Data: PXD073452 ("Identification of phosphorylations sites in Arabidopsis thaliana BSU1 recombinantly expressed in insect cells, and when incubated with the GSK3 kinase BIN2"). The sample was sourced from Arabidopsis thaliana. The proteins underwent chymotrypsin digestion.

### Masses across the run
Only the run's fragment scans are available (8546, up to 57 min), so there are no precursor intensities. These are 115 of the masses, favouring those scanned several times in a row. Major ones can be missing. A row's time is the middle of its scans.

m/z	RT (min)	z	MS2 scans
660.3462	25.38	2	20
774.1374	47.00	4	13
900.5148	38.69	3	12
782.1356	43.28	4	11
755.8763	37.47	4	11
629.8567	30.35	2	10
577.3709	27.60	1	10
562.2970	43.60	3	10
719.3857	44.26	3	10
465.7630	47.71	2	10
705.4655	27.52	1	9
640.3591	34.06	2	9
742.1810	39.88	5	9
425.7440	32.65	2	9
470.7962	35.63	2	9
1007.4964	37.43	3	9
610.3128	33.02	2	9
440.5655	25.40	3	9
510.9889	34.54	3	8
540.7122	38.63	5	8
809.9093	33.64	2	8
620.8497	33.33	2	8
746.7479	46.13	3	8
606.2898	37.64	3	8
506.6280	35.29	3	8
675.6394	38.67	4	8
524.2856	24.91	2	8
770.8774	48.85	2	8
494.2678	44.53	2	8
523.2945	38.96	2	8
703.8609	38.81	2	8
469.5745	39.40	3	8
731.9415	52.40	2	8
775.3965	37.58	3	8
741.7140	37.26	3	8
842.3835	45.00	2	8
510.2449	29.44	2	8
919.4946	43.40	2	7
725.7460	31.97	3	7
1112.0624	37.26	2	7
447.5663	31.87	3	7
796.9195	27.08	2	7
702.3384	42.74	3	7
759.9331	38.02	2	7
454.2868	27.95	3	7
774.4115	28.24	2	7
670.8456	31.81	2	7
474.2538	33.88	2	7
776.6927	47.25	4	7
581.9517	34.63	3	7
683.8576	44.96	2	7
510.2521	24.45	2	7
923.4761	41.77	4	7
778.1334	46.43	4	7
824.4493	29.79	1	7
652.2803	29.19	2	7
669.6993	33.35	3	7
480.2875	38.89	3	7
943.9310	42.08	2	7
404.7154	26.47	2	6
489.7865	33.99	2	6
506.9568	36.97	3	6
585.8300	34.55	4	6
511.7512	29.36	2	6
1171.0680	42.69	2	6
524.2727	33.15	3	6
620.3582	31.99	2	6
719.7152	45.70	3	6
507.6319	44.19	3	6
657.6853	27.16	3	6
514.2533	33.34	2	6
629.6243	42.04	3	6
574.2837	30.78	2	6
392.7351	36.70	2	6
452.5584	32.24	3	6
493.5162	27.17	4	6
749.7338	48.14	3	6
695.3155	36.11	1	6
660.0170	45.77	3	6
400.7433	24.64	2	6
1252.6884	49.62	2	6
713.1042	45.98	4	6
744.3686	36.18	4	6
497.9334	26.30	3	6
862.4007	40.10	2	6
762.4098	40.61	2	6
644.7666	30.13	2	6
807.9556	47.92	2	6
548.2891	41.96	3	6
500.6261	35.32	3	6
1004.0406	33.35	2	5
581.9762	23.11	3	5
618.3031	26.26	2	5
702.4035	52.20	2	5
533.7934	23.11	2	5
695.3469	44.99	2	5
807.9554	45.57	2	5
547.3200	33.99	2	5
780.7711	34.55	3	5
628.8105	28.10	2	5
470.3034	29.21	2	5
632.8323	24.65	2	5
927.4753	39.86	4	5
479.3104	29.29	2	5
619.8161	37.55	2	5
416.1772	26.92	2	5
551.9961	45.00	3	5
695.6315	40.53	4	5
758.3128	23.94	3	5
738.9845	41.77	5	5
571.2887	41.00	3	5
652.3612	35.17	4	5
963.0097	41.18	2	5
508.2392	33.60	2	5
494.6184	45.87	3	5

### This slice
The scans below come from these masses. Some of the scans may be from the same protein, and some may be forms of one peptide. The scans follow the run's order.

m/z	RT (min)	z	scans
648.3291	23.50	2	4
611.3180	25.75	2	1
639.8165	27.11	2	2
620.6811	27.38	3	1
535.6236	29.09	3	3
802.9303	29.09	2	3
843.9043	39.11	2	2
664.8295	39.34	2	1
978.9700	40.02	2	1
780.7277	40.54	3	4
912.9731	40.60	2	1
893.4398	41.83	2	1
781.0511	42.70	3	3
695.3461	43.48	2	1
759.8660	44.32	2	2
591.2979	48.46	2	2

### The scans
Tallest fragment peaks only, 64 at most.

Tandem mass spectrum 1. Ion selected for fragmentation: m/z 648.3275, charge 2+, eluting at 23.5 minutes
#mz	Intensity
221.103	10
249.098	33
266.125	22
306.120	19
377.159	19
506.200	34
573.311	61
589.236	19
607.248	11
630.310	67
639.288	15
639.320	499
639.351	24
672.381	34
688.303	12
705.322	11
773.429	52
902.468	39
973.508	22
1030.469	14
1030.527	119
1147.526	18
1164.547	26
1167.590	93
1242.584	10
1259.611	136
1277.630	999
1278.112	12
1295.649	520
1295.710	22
Matches:
  QHGAETVGNRGGL (near certain)
Peak labels: 249.098: b2-NH3+, 266.125: b2+, 306.120: b3-NH3+, 377.159: b4-NH3+, 506.200: b5-NH3+, 573.311: y6+, 607.248: b6-NH3+, 639.320: p-H2O++, 672.381: y7+, 773.429: y8+, 902.468: y9+, 973.508: y10+, 1030.527: y11+, 1147.526: b12-NH3+, 1164.547: b12+, 1167.590: y12+, 1295.649: p+

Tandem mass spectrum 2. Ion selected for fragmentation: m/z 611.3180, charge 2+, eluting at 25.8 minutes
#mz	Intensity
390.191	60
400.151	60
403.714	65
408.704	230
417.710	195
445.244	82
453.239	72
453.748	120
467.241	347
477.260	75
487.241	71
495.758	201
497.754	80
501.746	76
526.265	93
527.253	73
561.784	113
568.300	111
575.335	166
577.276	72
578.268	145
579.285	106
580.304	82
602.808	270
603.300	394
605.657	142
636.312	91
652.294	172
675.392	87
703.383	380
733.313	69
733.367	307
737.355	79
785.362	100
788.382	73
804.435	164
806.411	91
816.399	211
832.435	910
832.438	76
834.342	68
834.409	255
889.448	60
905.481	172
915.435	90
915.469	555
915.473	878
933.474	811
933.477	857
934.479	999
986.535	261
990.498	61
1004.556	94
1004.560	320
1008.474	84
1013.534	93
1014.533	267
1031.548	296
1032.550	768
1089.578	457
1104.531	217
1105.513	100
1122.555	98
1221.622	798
Matches:
  VPLQHGAETVGN (near certain)
Peak labels: 390.191: y4+, 467.241: b9++, 561.784: y11++, 575.335: b5+, 602.808: p-NH3++, 675.392: a7+, 703.383: b7+, 804.435: a8+, 832.435: b8+, 905.481: a9+, 915.469: b9-H2O+, 933.477: b9+, 934.479: b9+ iso1, 1004.556: a10+, 1008.474: y10-NH3+, 1014.533: b10-H2O+, 1032.550: b10+, 1089.578: b11+, 1104.531: y11-H2O+, 1105.513: y11-NH3+, 1122.555: y11+, 1221.622: p+

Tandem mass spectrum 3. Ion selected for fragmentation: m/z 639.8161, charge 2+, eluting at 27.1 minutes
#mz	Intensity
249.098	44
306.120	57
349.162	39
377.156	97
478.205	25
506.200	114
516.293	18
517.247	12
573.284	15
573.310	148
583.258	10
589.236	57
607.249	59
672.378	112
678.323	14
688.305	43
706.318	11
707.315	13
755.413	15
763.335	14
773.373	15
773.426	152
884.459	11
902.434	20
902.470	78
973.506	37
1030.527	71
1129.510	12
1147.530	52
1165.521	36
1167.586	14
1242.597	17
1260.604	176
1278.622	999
Relative to scan 1, this peptide measures about 17.02 Da lighter. Shared peaks include scan 1's y6+, y7+, y8+, y9+, y10+, y11+ and y12+. Moved by the same mass: scan 1's b2+ to 249.098, b12+ to 1147.530.
Matches:
  [Gln->pyro-Glu]-QHGAETVGNRGGL (near certain)
Peak labels: 249.098: b2+, 306.120: b3+, 349.162: a4+, 377.156: b4+, 478.205: a5+, 506.200: b5+, 516.293: y5+, 517.247: b10++, 573.310: y6+, 589.236: b6-H2O+, 607.249: b6+, 672.378: y7+, 678.323: a7+, 688.305: b7-H2O+, 706.318: b7+, 755.413: y8-H2O+, 763.335: b8+, 773.426: y8+, 884.459: y9-H2O+, 902.470: y9+, 973.506: y10+, 1030.527: y11+, 1129.510: b12-H2O+, 1147.530: b12+, 1167.586: y12+, 1278.622: p+

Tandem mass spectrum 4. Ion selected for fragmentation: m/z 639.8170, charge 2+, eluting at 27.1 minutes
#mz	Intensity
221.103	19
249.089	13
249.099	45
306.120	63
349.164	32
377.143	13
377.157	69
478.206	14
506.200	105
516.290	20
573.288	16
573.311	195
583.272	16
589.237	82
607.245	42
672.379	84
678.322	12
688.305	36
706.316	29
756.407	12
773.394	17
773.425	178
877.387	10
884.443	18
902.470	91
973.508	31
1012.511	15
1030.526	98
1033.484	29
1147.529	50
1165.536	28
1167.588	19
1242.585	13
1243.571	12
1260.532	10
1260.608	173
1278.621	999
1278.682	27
The same precursor as scan 3 and at about the same time. The peaks in common include that scan's y5+, y6+, y7+, y8+, y9+, y10+, y11+ and y12+.
Matches:
  [Gln->pyro-Glu]-QHGAETVGNRGGL (near certain)
Peak labels: 221.103: a2+, 249.099: b2+, 306.120: b3+, 349.164: a4+, 377.157: b4+, 478.206: a5+, 506.200: b5+, 516.290: y5+, 573.311: y6+, 589.237: b6-H2O+, 607.245: b6+, 672.379: y7+, 678.322: a7+, 688.305: b7-H2O+, 706.316: b7+, 756.407: y8-NH3+, 773.425: y8+, 877.387: b9+, 902.470: y9+, 973.508: y10+, 1012.511: y11-H2O+, 1030.526: y11+, 1033.484: b10+, 1147.529: b12+, 1167.588: y12+, 1278.621: p+

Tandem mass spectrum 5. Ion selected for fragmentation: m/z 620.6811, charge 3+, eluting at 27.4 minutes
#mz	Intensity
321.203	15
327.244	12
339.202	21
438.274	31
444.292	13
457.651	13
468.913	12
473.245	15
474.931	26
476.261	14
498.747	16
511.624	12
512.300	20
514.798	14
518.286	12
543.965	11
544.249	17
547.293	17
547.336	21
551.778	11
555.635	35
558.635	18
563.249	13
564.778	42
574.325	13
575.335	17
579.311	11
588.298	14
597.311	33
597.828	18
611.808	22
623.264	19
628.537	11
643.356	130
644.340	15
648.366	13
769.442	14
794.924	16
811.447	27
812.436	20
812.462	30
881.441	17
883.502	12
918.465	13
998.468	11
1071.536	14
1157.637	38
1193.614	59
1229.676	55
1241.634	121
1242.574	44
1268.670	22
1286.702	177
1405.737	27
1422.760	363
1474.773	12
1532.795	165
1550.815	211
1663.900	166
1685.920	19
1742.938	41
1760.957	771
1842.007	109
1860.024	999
Matches:
  VPLQHGAETVGNRGGLVR (near certain)
Peak labels: 339.202: internal PLQ, 438.274: b4+, 444.292: y4+, 476.261: internal PLQH, 514.798: y10++, 547.336: a5+, 575.335: b5+, 579.311: y11++, 643.356: y13++, 811.447: y8-NH3+, 1157.637: y11+, 1268.670: y13-NH3+, 1405.737: y14-NH3+, 1422.760: y14+, 1532.795: y15-H2O+, 1550.815: y15+, 1663.900: y16+, 1685.920: b17+, 1742.938: y17-H2O+, 1760.957: y17+, 1860.024: p+

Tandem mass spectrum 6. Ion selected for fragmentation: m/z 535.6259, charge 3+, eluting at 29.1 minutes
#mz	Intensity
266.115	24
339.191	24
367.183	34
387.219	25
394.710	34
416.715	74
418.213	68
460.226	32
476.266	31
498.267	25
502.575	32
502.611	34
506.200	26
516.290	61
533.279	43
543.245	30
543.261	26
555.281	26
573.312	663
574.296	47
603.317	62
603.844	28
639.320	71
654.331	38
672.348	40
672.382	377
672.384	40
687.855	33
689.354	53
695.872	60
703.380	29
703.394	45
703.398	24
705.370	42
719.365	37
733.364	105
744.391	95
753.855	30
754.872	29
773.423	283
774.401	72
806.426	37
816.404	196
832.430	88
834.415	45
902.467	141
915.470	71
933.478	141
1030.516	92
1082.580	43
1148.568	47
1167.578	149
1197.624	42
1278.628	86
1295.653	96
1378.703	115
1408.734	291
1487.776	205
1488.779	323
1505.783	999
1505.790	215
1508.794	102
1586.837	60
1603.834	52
Relative to scan 5, this peptide measures about 255.17 Da lighter. Shifted by that mass, divided by the ion's charge: scan 5's y10++ to 387.219 (y8++ here), y11+ to 902.467 (y9+ here), y14+ to 1167.578 (y12+ here), y15+ to 1295.653 (y13+ here), y16+ to 1408.734 (y14+ here).
Matches:
  VPLQHGAETVGNRGGL (near certain)
Peak labels: 387.219: y8++, 416.715: b8++, 516.290: y5+, 573.312: y6+, 639.320: y13-H2O++, 672.382: y7+, 695.872: y14-H2O++, 703.394: b7+, 744.391: y15-H2O++, 773.423: y8+, 832.430: b8+, 902.467: y9+, 915.470: b9-H2O+, 933.478: b9+, 1030.516: y11+, 1167.578: y12+, 1278.628: y13-NH3+, 1295.653: y13+, 1408.734: y14+, 1487.776: y15-H2O+, 1488.779: y15-NH3+, 1505.783: y15+

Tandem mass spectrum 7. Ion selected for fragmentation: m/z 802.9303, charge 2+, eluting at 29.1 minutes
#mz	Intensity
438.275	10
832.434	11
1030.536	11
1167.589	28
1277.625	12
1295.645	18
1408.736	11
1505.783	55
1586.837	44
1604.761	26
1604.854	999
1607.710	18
The same neutral mass as scan 6, at another charge and at about the same time. Shared peaks include that scan's b8+, y11+, y12+, y13+, y14+ and y15+.
Matches:
  VPLQHGAETVGNRGGL (very likely)
Peak labels: 438.275: b4+, 832.434: b8+, 1030.536: y11+, 1167.589: y12+, 1277.625: y13-H2O+, 1295.645: y13+, 1408.736: y14+, 1505.783: y15+, 1604.854: p+

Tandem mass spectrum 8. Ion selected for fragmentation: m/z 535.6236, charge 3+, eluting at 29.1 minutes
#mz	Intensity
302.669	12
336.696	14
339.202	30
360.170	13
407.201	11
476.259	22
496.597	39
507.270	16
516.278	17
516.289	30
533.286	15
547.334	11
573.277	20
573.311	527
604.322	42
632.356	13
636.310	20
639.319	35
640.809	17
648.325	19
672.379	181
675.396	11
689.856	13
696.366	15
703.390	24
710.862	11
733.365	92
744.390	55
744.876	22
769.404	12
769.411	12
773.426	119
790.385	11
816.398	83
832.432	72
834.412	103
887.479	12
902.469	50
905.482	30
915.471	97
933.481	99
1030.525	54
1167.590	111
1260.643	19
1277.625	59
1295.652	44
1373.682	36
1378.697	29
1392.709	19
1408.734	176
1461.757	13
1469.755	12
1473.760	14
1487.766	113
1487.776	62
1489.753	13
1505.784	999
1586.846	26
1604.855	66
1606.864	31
The same neutral mass as scan 7, at another charge and at about the same time. The peaks in common include scan 7's b8+, y11+, y12+, y13+, y14+ and y15+.
Matches:
  VPLQHGAETVGNRGGL (near certain)
Peak labels: 336.696: y7++, 339.202: internal PLQ, 476.259: internal PLQH, 516.289: y5+, 533.286: internal PLQHG, 573.311: y6+, 604.322: internal PLQHGA, 632.356: b6+, 639.319: y13-H2O++, 648.325: y13++, 672.379: y7+, 675.396: a7+, 703.390: b7+, 744.390: y15-H2O++, 744.876: y15-NH3++, 773.426: y8+, 832.432: b8+, 902.469: y9+, 905.482: a9+, 915.471: b9-H2O+, 933.481: b9+, 1030.525: y11+, 1167.590: y12+, 1277.625: y13-H2O+, 1295.652: y13+, 1408.734: y14+, 1473.760: b15+, 1487.776: y15-H2O+, 1505.784: y15+, 1604.855: p+

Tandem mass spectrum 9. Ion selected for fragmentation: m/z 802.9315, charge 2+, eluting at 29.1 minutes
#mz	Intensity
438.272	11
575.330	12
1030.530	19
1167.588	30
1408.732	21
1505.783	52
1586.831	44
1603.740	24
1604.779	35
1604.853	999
Same neutral mass as scan 8, at another charge and at about the same time. Shared peaks include scan 8's y11+, y12+, y14+ and y15+.
Matches:
  VPLQHGAETVGNRGGL (very likely)
Peak labels: 438.272: b4+, 575.330: b5+, 1030.530: y11+, 1167.588: y12+, 1408.732: y14+, 1505.783: y15+, 1604.853: p+

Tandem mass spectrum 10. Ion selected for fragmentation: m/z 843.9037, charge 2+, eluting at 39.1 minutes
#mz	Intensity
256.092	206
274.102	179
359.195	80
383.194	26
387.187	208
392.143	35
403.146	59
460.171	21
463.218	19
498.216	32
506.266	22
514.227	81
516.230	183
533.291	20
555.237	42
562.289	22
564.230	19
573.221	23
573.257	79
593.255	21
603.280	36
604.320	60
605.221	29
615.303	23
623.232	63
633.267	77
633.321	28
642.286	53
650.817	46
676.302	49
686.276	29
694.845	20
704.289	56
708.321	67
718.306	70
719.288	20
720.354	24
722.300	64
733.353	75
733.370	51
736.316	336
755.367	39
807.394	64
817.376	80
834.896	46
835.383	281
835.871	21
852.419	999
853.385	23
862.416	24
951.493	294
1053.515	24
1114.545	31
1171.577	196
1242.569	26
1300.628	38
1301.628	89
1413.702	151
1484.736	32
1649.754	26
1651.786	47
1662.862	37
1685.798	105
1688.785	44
Matches:
  DSAIEGYVPLQHGAET (near certain)
Peak labels: 256.092: b3-H2O+, 274.102: b3+, 359.195: a4+, 387.187: b4+, 463.218: internal IEGY, 498.216: b5-H2O+, 514.227: y5+, 516.230: b5+, 555.237: b6-H2O+, 573.257: b6+, 604.320: internal PLQHGA, 642.286: y6+, 650.817: y12++, 708.321: a7+, 718.306: b7-H2O+, 736.316: b7+, 755.367: y7+, 807.394: a8+, 817.376: b8-H2O+, 834.896: p-H2O++, 835.383: b8+, 852.419: y8+, 951.493: y9+, 1114.545: y10+, 1171.577: y11+, 1300.628: y12+, 1413.702: y13+, 1484.736: y14+

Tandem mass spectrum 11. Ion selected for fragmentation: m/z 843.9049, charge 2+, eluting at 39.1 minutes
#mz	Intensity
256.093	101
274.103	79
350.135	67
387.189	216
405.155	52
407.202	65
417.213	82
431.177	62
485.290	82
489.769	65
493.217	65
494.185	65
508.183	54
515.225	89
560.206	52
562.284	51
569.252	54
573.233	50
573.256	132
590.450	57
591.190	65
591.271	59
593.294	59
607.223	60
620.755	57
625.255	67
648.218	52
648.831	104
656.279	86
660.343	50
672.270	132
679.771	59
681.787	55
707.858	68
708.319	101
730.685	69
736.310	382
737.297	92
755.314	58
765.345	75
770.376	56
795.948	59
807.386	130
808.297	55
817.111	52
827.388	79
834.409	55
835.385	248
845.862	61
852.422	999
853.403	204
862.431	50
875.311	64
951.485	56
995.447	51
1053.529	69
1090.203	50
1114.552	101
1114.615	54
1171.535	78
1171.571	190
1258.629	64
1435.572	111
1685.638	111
Same precursor as scan 10 and at about the same time. Shared peaks include scan 10's b4+, b6+, b7+, b8+, y8+, y9+, y10+ and y11+.
Matches:
  DSAIEGYVPLQHGAET (very likely)
Peak labels: 256.093: b3-H2O+, 274.103: b3+, 350.135: internal EGY, 387.189: b4+, 417.213: internal GYVP, 573.256: b6+, 625.255: y6-NH3+, 708.319: a7+, 736.310: b7+, 807.386: a8+, 834.409: y8-H2O+, 835.385: b8+, 852.422: y8+, 951.485: y9+, 1114.552: y10+, 1171.571: y11+

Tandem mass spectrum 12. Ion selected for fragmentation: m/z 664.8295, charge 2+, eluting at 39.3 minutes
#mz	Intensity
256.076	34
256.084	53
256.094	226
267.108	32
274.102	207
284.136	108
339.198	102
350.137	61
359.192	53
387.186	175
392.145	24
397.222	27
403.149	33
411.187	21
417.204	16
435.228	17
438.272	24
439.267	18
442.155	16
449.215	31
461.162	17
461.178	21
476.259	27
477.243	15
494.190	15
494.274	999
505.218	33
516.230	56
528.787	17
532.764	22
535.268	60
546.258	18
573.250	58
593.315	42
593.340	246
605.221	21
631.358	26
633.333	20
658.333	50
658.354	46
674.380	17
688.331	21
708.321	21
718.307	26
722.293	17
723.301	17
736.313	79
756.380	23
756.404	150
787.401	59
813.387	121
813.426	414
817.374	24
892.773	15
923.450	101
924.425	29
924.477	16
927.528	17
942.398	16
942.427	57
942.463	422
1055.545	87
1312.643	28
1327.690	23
Against scan 10, the neutral mass is about 358.15 Da lighter. Shared peaks include that scan's b3+, b4+, b5+, b6+ and b7+. Moved by the same mass: that scan's y6+ to 284.136 (y2+ here), y7+ to 397.222 (y3+ here), y8+ to 494.274 (y4+ here), y9+ to 593.340 (y5+ here), y10+ to 756.404 (y6+ here).
Matches:
  DSAIEGYVPLQH (near certain)
Peak labels: 256.094: b3-H2O+, 267.108: y2-NH3+, 274.102: b3+, 284.136: y2+, 350.137: internal EGY, 359.192: a4+, 387.186: b4+, 397.222: y3+, 438.272: internal VPLQ, 476.259: y4-H2O+, 477.243: y4-NH3+, 494.274: y4+, 516.230: b5+, 573.250: b6+, 593.340: y5+, 708.321: a7+, 718.307: b7-H2O+, 736.313: b7+, 756.404: y6+, 813.426: y7+, 817.374: b8-H2O+, 942.463: y8+, 1055.545: y9+

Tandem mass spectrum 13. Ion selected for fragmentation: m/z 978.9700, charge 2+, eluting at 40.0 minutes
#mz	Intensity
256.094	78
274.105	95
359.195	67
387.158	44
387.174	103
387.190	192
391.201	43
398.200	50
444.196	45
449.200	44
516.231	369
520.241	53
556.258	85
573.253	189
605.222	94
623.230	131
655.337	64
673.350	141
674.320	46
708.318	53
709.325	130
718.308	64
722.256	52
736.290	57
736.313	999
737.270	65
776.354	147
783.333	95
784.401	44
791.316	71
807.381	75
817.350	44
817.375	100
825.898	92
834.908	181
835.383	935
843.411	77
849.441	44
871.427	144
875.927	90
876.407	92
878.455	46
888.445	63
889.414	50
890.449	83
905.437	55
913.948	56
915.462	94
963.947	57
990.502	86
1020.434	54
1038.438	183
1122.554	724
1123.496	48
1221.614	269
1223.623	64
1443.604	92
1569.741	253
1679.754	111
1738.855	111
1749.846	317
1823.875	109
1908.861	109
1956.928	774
Relative to scan 11, this peptide measures about 270.13 Da heavier. Shared peaks include that scan's b3+, b4+, b6+, b7+ and b8+. Shifted by that mass: scan 11's y8+ to 1122.554 (y11+ here), y9+ to 1221.614 (y12+ here).
Matches:
  DSAIEGYVPLQHGAETVGN (very likely)
Peak labels: 256.094: b3-H2O+, 274.105: b3+, 359.195: a4+, 387.190: b4+, 516.231: b5+, 573.253: b6+, 708.318: a7+, 718.308: b7-H2O+, 736.313: b7+, 817.375: b8-H2O+, 825.898: b16-H2O++, 834.908: b16++, 835.383: b8+, 875.927: b17-NH3++, 1122.554: y11+, 1221.614: y12+, 1749.846: b17-H2O+, 1823.875: y18-H2O+, 1956.928: p+

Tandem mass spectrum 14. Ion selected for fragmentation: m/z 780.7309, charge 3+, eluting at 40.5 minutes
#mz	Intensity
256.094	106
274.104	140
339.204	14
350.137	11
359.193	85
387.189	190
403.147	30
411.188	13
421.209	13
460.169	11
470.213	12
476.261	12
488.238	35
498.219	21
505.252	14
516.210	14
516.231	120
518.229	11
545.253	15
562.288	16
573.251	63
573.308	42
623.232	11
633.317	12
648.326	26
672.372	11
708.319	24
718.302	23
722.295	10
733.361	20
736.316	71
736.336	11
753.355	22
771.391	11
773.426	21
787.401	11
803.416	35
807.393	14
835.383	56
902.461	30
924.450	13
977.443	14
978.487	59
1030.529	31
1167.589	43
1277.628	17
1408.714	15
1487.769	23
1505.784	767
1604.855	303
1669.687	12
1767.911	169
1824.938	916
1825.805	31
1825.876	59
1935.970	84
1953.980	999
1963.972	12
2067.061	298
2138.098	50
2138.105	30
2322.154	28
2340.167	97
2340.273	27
Relative to scan 13, the neutral mass is about 383.25 Da heavier. Recurring here: scan 13's b3+, b4+, b5+, b6+, b7+ and b8+. Shifted by that mass: that scan's y11+ to 1505.784 (y15+ here), y12+ to 1604.855 (y16+ here).
Matches:
  DSAIEGYVPLQHGAETVGNRGGL (near certain)
Peak labels: 256.094: b3-H2O+, 274.104: b3+, 339.204: internal PLQ, 350.137: internal EGY, 359.193: a4+, 387.189: b4+, 476.261: internal PLQH, 488.238: a5+, 498.219: b5-H2O+, 516.231: b5+, 545.253: a6+, 573.251: b6+, 573.308: y6+, 648.326: y13++, 672.372: y7+, 708.319: a7+, 718.302: b7-H2O+, 736.316: b7+, 773.426: y8+, 807.393: a8+, 835.383: b8+, 902.461: y9+, 1030.529: y11+, 1167.589: y12+, 1277.628: y13-H2O+, 1408.714: y14+, 1487.769: y15-H2O+, 1505.784: y15+, 1604.855: y16+, 1767.911: y17+, 1824.938: y18+, 1935.970: y19-H2O+, 1953.980: y19+, 2067.061: y20+, 2138.098: y21+, 2340.167: p+

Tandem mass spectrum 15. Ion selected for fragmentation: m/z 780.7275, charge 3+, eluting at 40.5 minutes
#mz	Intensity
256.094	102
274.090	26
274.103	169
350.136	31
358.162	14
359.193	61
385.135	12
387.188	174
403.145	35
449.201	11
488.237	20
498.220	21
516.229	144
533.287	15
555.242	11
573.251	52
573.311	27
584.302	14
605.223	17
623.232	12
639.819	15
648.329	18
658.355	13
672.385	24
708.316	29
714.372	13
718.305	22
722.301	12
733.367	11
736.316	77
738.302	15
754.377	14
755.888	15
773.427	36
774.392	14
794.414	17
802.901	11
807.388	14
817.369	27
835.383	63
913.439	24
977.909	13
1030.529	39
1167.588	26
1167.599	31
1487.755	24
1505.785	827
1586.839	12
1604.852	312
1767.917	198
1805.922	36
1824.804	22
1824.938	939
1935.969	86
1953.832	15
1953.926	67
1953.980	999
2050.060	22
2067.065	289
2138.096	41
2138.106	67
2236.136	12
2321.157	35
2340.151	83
Same precursor as scan 14 and at about the same time. Shared peaks include that scan's y13++, y15+, y16+, y17+, y18+, y19+, y20+ and y21+.
Matches:
  DSAIEGYVPLQHGAETVGNRGGL (near certain)
Peak labels: 256.094: b3-H2O+, 274.103: b3+, 350.136: internal EGY, 359.193: a4+, 387.188: b4+, 449.201: internal EGYV, 488.237: a5+, 498.220: b5-H2O+, 516.229: b5+, 533.287: internal PLQHG, 555.242: b6-H2O+, 573.251: b6+, 573.311: y6+, 584.302: y12++, 639.819: y13-NH3++, 648.329: y13++, 672.385: y7+, 708.316: a7+, 718.305: b7-H2O+, 736.316: b7+, 773.427: y8+, 794.414: y16-NH3++, 807.388: a8+, 817.369: b8-H2O+, 835.383: b8+, 1030.529: y11+, 1167.588: y12+, 1505.785: y15+, 1586.839: y16-H2O+, 1604.852: y16+, 1767.917: y17+, 1824.938: y18+, 1935.969: y19-H2O+, 1953.980: y19+, 2067.065: y20+, 2138.096: y21+, 2340.151: p+

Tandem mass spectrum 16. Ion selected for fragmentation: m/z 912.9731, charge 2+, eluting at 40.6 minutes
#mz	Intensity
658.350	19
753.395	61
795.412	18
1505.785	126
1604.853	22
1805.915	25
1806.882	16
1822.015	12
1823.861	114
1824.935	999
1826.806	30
Compared with scan 9, this peptide measures about 220.08 Da heavier. Recurring here: scan 9's y15+. Shifted by that mass: that scan's b4+ to 658.350 (b6+ here), b5+ to 795.412 (b7+ here).
Matches:
  GYVPLQHGAETVGNRGGL (toss-up)
Peak labels: 658.350: b6+, 753.395: y15++, 795.412: b7+, 1505.785: y15+, 1604.853: y16+, 1824.935: p+

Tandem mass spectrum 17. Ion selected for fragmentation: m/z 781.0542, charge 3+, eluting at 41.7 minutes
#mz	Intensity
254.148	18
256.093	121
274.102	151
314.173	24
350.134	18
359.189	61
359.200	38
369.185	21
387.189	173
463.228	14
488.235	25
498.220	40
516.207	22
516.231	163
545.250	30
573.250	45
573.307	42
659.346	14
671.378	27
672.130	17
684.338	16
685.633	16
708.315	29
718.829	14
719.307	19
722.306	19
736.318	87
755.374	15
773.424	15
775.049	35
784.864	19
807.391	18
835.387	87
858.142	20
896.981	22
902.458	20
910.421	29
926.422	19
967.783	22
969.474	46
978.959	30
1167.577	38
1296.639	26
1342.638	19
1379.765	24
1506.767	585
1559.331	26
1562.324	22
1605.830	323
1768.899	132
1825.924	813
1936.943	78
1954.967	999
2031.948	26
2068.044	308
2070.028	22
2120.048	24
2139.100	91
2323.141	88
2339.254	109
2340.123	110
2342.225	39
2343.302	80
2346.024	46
Against scan 14, this peptide measures about 0.97 Da heavier. The peaks in common include that scan's b5+, b6+, b7+, b8+, y6+, y8+, y9+ and y12+. Moved by the same mass: scan 14's y15+ to 1506.767, y16+ to 1605.830, y17+ to 1768.899, y18+ to 1825.924, y19+ to 1954.967.
Matches:
  DSAIEGYVPLQ[Deamidated]HGAETVGNRGGL (very likely)
Peak labels: 256.093: b3-H2O+, 274.102: b3+, 314.173: internal AIE, 350.134: internal EGY, 387.189: b4+, 488.235: a5+, 498.220: b5-H2O+, 516.231: b5+, 573.250: b6+, 573.307: y6+, 736.318: b7+, 773.424: y8+, 775.049: p-H2O+++, 784.864: b15++, 807.391: a8+, 835.387: b8+, 902.458: y9+, 969.474: y19-NH3++, 1167.577: y12+, 1296.639: y13+, 1506.767: y15+, 1605.830: y16+, 1768.899: y17+, 1825.924: y18+, 1936.943: y19-H2O+, 1954.967: y19+, 2068.044: y20+, 2139.100: y21+

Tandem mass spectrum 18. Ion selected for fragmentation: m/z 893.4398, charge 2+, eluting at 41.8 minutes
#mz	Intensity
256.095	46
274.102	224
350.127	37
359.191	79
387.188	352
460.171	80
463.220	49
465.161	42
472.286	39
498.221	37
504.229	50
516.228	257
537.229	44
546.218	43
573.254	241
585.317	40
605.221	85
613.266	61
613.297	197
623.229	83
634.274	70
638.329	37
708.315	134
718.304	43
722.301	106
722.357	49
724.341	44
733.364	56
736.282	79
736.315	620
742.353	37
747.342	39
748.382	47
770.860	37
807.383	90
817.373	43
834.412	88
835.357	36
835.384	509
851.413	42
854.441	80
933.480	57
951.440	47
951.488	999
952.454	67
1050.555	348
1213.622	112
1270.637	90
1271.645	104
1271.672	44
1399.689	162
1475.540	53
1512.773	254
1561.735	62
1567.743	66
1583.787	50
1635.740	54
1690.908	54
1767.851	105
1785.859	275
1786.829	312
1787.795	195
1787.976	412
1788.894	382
Against scan 11, this peptide measures about 99.07 Da heavier. Recurring here: scan 11's b3+, b4+, b6+, b7+ and b8+. Moved by the same mass: scan 11's y8+ to 951.488 (y9+ here), y9+ to 1050.555 (y10+ here), y10+ to 1213.622 (y11+ here), y11+ to 1270.637 (y12+ here).
Matches:
  DSAIEGYVPLQHGAETV (near certain)
Peak labels: 256.095: b3-H2O+, 274.102: b3+, 359.191: a4+, 387.188: b4+, 463.220: internal IEGY, 498.221: b5-H2O+, 516.228: b5+, 573.254: b6+, 613.297: y6+, 708.315: a7+, 718.304: b7-H2O+, 736.315: b7+, 748.382: y14-NH3++, 807.383: a8+, 817.373: b8-H2O+, 835.384: b8+, 854.441: y8+, 933.480: y9-H2O+, 951.488: y9+, 1050.555: y10+, 1213.622: y11+, 1270.637: y12+, 1271.645: y12+ iso1, 1399.689: y13+, 1512.773: y14+, 1567.743: b15+, 1583.787: y15+, 1785.859: p+

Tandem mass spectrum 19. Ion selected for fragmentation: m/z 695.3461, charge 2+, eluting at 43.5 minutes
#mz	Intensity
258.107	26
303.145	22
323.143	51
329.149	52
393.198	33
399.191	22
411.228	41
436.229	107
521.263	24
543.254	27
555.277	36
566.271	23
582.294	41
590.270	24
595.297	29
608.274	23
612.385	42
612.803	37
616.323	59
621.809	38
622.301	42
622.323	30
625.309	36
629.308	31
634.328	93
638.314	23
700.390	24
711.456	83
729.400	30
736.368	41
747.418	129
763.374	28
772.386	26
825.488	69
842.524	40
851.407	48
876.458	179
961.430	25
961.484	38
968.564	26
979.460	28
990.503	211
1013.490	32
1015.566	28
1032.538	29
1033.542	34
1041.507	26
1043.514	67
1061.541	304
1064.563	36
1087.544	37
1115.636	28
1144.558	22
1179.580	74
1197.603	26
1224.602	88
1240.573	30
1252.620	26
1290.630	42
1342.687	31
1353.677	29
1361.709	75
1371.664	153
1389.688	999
Matches:
  AHNLPTIENAFY (near certain)
Peak labels: 323.143: b3+, 329.149: y2+, 436.229: b4+, 555.277: internal PTIEN, 616.323: b6-H2O+, 634.328: b6+, 729.400: b7-H2O+, 747.418: b7+, 876.458: b8+, 990.503: b9+, 1033.542: a10+, 1043.514: b10-H2O+, 1061.541: b10+, 1389.688: p+

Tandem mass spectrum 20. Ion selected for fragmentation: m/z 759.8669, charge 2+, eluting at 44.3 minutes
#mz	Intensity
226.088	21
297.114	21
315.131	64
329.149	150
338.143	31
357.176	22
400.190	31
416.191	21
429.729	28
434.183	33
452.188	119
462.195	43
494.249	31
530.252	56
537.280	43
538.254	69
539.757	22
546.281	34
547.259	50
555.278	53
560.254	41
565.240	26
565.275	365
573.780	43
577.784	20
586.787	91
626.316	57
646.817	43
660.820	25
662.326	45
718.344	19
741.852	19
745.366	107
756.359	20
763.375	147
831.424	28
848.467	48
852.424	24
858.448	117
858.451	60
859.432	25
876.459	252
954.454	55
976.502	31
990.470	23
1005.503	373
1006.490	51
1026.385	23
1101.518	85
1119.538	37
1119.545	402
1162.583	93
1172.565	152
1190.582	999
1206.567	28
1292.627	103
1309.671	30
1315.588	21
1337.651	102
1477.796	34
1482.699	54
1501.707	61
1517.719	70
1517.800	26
Against scan 19, this peptide measures about 129.04 Da heavier. The peaks in common include that scan's y2+. Shifted by that mass: scan 19's b3+ to 452.188 (b4+ here), b4+ to 565.275 (b5+ here), b6+ to 763.375 (b7+ here), b7+ to 876.459 (b8+ here), b8+ to 1005.503 (b9+ here).
Matches:
  EAHNLPTIENAFY (near certain)
Peak labels: 315.131: internal ENA, 329.149: y2+, 338.143: b3+, 357.176: internal IEN, 400.190: y3+, 429.729: b8-H2O++, 434.183: b4-H2O+, 452.188: b4+, 494.249: b9-H2O++, 537.280: a5+, 547.259: b5-H2O+, 555.278: internal PTIEN, 565.275: b5+, 586.787: b11-H2O++, 626.316: internal PTIENA, 660.820: b12-NH3++, 662.326: b6+, 745.366: b7-H2O+, 756.359: y6+, 763.375: b7+, 848.467: a8+, 858.448: b8-H2O+, 859.432: b8-NH3+, 876.459: b8+, 954.454: y8+, 1005.503: b9+, 1119.545: b10+, 1162.583: a11+, 1172.565: b11-H2O+, 1190.582: b11+, 1337.651: b12+

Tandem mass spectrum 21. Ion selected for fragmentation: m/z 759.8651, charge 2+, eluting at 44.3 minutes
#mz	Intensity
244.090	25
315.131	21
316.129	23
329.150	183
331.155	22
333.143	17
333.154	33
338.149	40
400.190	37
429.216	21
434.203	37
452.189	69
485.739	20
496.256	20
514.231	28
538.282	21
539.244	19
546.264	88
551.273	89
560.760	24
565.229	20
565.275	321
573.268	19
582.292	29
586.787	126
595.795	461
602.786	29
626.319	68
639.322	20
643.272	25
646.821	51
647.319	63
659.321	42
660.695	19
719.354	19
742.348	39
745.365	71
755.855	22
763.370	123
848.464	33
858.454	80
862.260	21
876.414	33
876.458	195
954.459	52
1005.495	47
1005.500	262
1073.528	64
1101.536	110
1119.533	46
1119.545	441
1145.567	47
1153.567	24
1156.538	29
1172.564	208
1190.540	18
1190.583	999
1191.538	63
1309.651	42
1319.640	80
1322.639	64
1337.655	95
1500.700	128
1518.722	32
The same precursor as scan 20 and at about the same time. Recurring here: that scan's b8+, b9+, b10+, b11+, b12+, y2+, y3+ and y8+.
Matches:
  EAHNLPTIENAFY (near certain)
Peak labels: 315.131: internal ENA, 329.150: y2+, 333.154: internal NAF, 338.149: b3+, 400.190: y3+, 452.189: b4+, 514.231: y4+, 551.273: b10-H2O++, 565.275: b5+, 586.787: b11-H2O++, 595.795: b11++, 626.319: internal PTIENA, 643.272: y5+, 745.365: b7-H2O+, 763.370: b7+, 848.464: a8+, 858.454: b8-H2O+, 876.458: b8+, 954.459: y8+, 1005.500: b9+, 1101.536: b10-H2O+, 1119.545: b10+, 1172.564: b11-H2O+, 1190.583: b11+, 1309.651: a12+, 1319.640: b12-H2O+, 1337.655: b12+, 1518.722: p+

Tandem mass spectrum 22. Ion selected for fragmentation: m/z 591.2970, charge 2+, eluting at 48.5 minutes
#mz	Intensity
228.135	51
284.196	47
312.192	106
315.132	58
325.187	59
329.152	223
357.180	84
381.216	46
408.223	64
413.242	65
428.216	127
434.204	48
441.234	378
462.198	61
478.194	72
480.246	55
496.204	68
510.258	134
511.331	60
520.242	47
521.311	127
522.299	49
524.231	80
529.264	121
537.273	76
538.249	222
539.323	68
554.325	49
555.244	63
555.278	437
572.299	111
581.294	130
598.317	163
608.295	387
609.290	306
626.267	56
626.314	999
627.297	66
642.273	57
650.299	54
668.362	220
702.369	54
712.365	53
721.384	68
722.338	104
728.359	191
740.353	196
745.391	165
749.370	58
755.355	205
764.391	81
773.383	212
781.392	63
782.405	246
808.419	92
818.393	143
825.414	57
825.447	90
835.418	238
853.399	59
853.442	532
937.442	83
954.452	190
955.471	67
Compared with scan 19, this peptide measures about 208.10 Da lighter. The peaks in common include scan 19's y2+. Moved by the same mass: that scan's b4+ to 228.135 (b2+ here), b7+ to 539.323 (b5+ here), b8+ to 668.362 (b6+ here), b9+ to 782.405 (b7+ here), b10+ to 853.442 (b8+ here).
Matches:
  NLPTIENAFY (near certain)
Peak labels: 228.135: b2+, 312.192: internal LPT, 315.132: internal ENA, 325.187: b3+, 329.152: y2+, 357.180: internal IEN, 408.223: b4-H2O+, 428.216: internal IENA, 441.234: internal PTIE, 462.198: internal ENAF, 521.311: b5-H2O+, 522.299: b5-NH3+, 539.323: b5+, 555.278: internal PTIEN, 626.314: internal PTIENA, 668.362: b6+, 764.391: b7-H2O+, 782.405: b7+, 825.447: a8+, 835.418: b8-H2O+, 853.442: b8+, 937.442: y8-NH3+, 954.452: y8+

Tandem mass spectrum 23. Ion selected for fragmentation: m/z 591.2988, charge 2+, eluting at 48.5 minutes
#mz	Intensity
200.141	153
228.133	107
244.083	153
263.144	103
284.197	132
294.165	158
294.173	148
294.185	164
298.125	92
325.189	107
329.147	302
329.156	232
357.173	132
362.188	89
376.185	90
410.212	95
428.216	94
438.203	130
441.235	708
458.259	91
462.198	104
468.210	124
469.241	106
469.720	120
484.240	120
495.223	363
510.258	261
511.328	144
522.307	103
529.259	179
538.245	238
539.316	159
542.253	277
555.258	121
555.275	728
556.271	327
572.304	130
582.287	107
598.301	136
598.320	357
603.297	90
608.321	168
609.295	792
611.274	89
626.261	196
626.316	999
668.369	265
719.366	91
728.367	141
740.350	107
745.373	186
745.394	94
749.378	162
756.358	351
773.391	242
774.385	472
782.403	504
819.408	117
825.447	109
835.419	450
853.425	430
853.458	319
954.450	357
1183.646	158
The same precursor as scan 22 and at about the same time. The peaks in common include that scan's b2+, b3+, b5+, b6+, b7+, b8+, y2+ and y8+.
Matches:
  NLPTIENAFY (near certain)
Peak labels: 200.141: a2+, 228.133: b2+, 325.189: b3+, 329.147: y2+, 357.173: internal IEN, 441.235: internal PTIE, 462.198: internal ENAF, 539.316: b5+, 555.275: internal PTIEN, 582.287: p-H2O++, 626.316: internal PTIENA, 668.369: b6+, 756.358: y6+, 782.403: b7+, 825.447: a8+, 835.419: b8-H2O+, 853.425: b8+, 954.450: y8+

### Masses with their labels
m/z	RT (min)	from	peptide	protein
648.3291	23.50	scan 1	QHGAETVGNRGGL	BSU1
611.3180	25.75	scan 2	VPLQHGAETVGN	BSU1
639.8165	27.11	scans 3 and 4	[Gln->pyro-Glu]-QHGAETVGNRGGL	BSU1
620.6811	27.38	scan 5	VPLQHGAETVGNRGGLVR	BSU1
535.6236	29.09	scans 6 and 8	VPLQHGAETVGNRGGL	BSU1
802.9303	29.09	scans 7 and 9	VPLQHGAETVGNRGGL	BSU1
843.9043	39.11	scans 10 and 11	DSAIEGYVPLQHGAET	BSU1
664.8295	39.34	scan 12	DSAIEGYVPLQH	BSU1
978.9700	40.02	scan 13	DSAIEGYVPLQHGAETVGN	BSU1
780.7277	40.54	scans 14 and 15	DSAIEGYVPLQHGAETVGNRGGL	BSU1
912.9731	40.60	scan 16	GYVPLQHGAETVGNRGGL (uncertain)	BSU1, if the peptide is right
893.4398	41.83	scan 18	DSAIEGYVPLQHGAETV	BSU1
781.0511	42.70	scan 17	DSAIEGYVPLQ[Deamidated]HGAETVGNRGGL	BSU1
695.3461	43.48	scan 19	AHNLPTIENAFY	BSU1
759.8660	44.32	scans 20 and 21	EAHNLPTIENAFY	BSU1
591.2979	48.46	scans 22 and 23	NLPTIENAFY	BSU1

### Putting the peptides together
- Scans 1, 2, 3, 4, 5, 6, 7, 8, 9, 10, 11, 12, 13, 14, 15, 17, 18, 19, 20, 21, 22 and 23: 12 peptides of Serine/threonine-protein phosphatase BSU1 (BSU1, Q9LR78). These scans cover residues 404-441 of its 793 residues. Scan 16 may belong here too.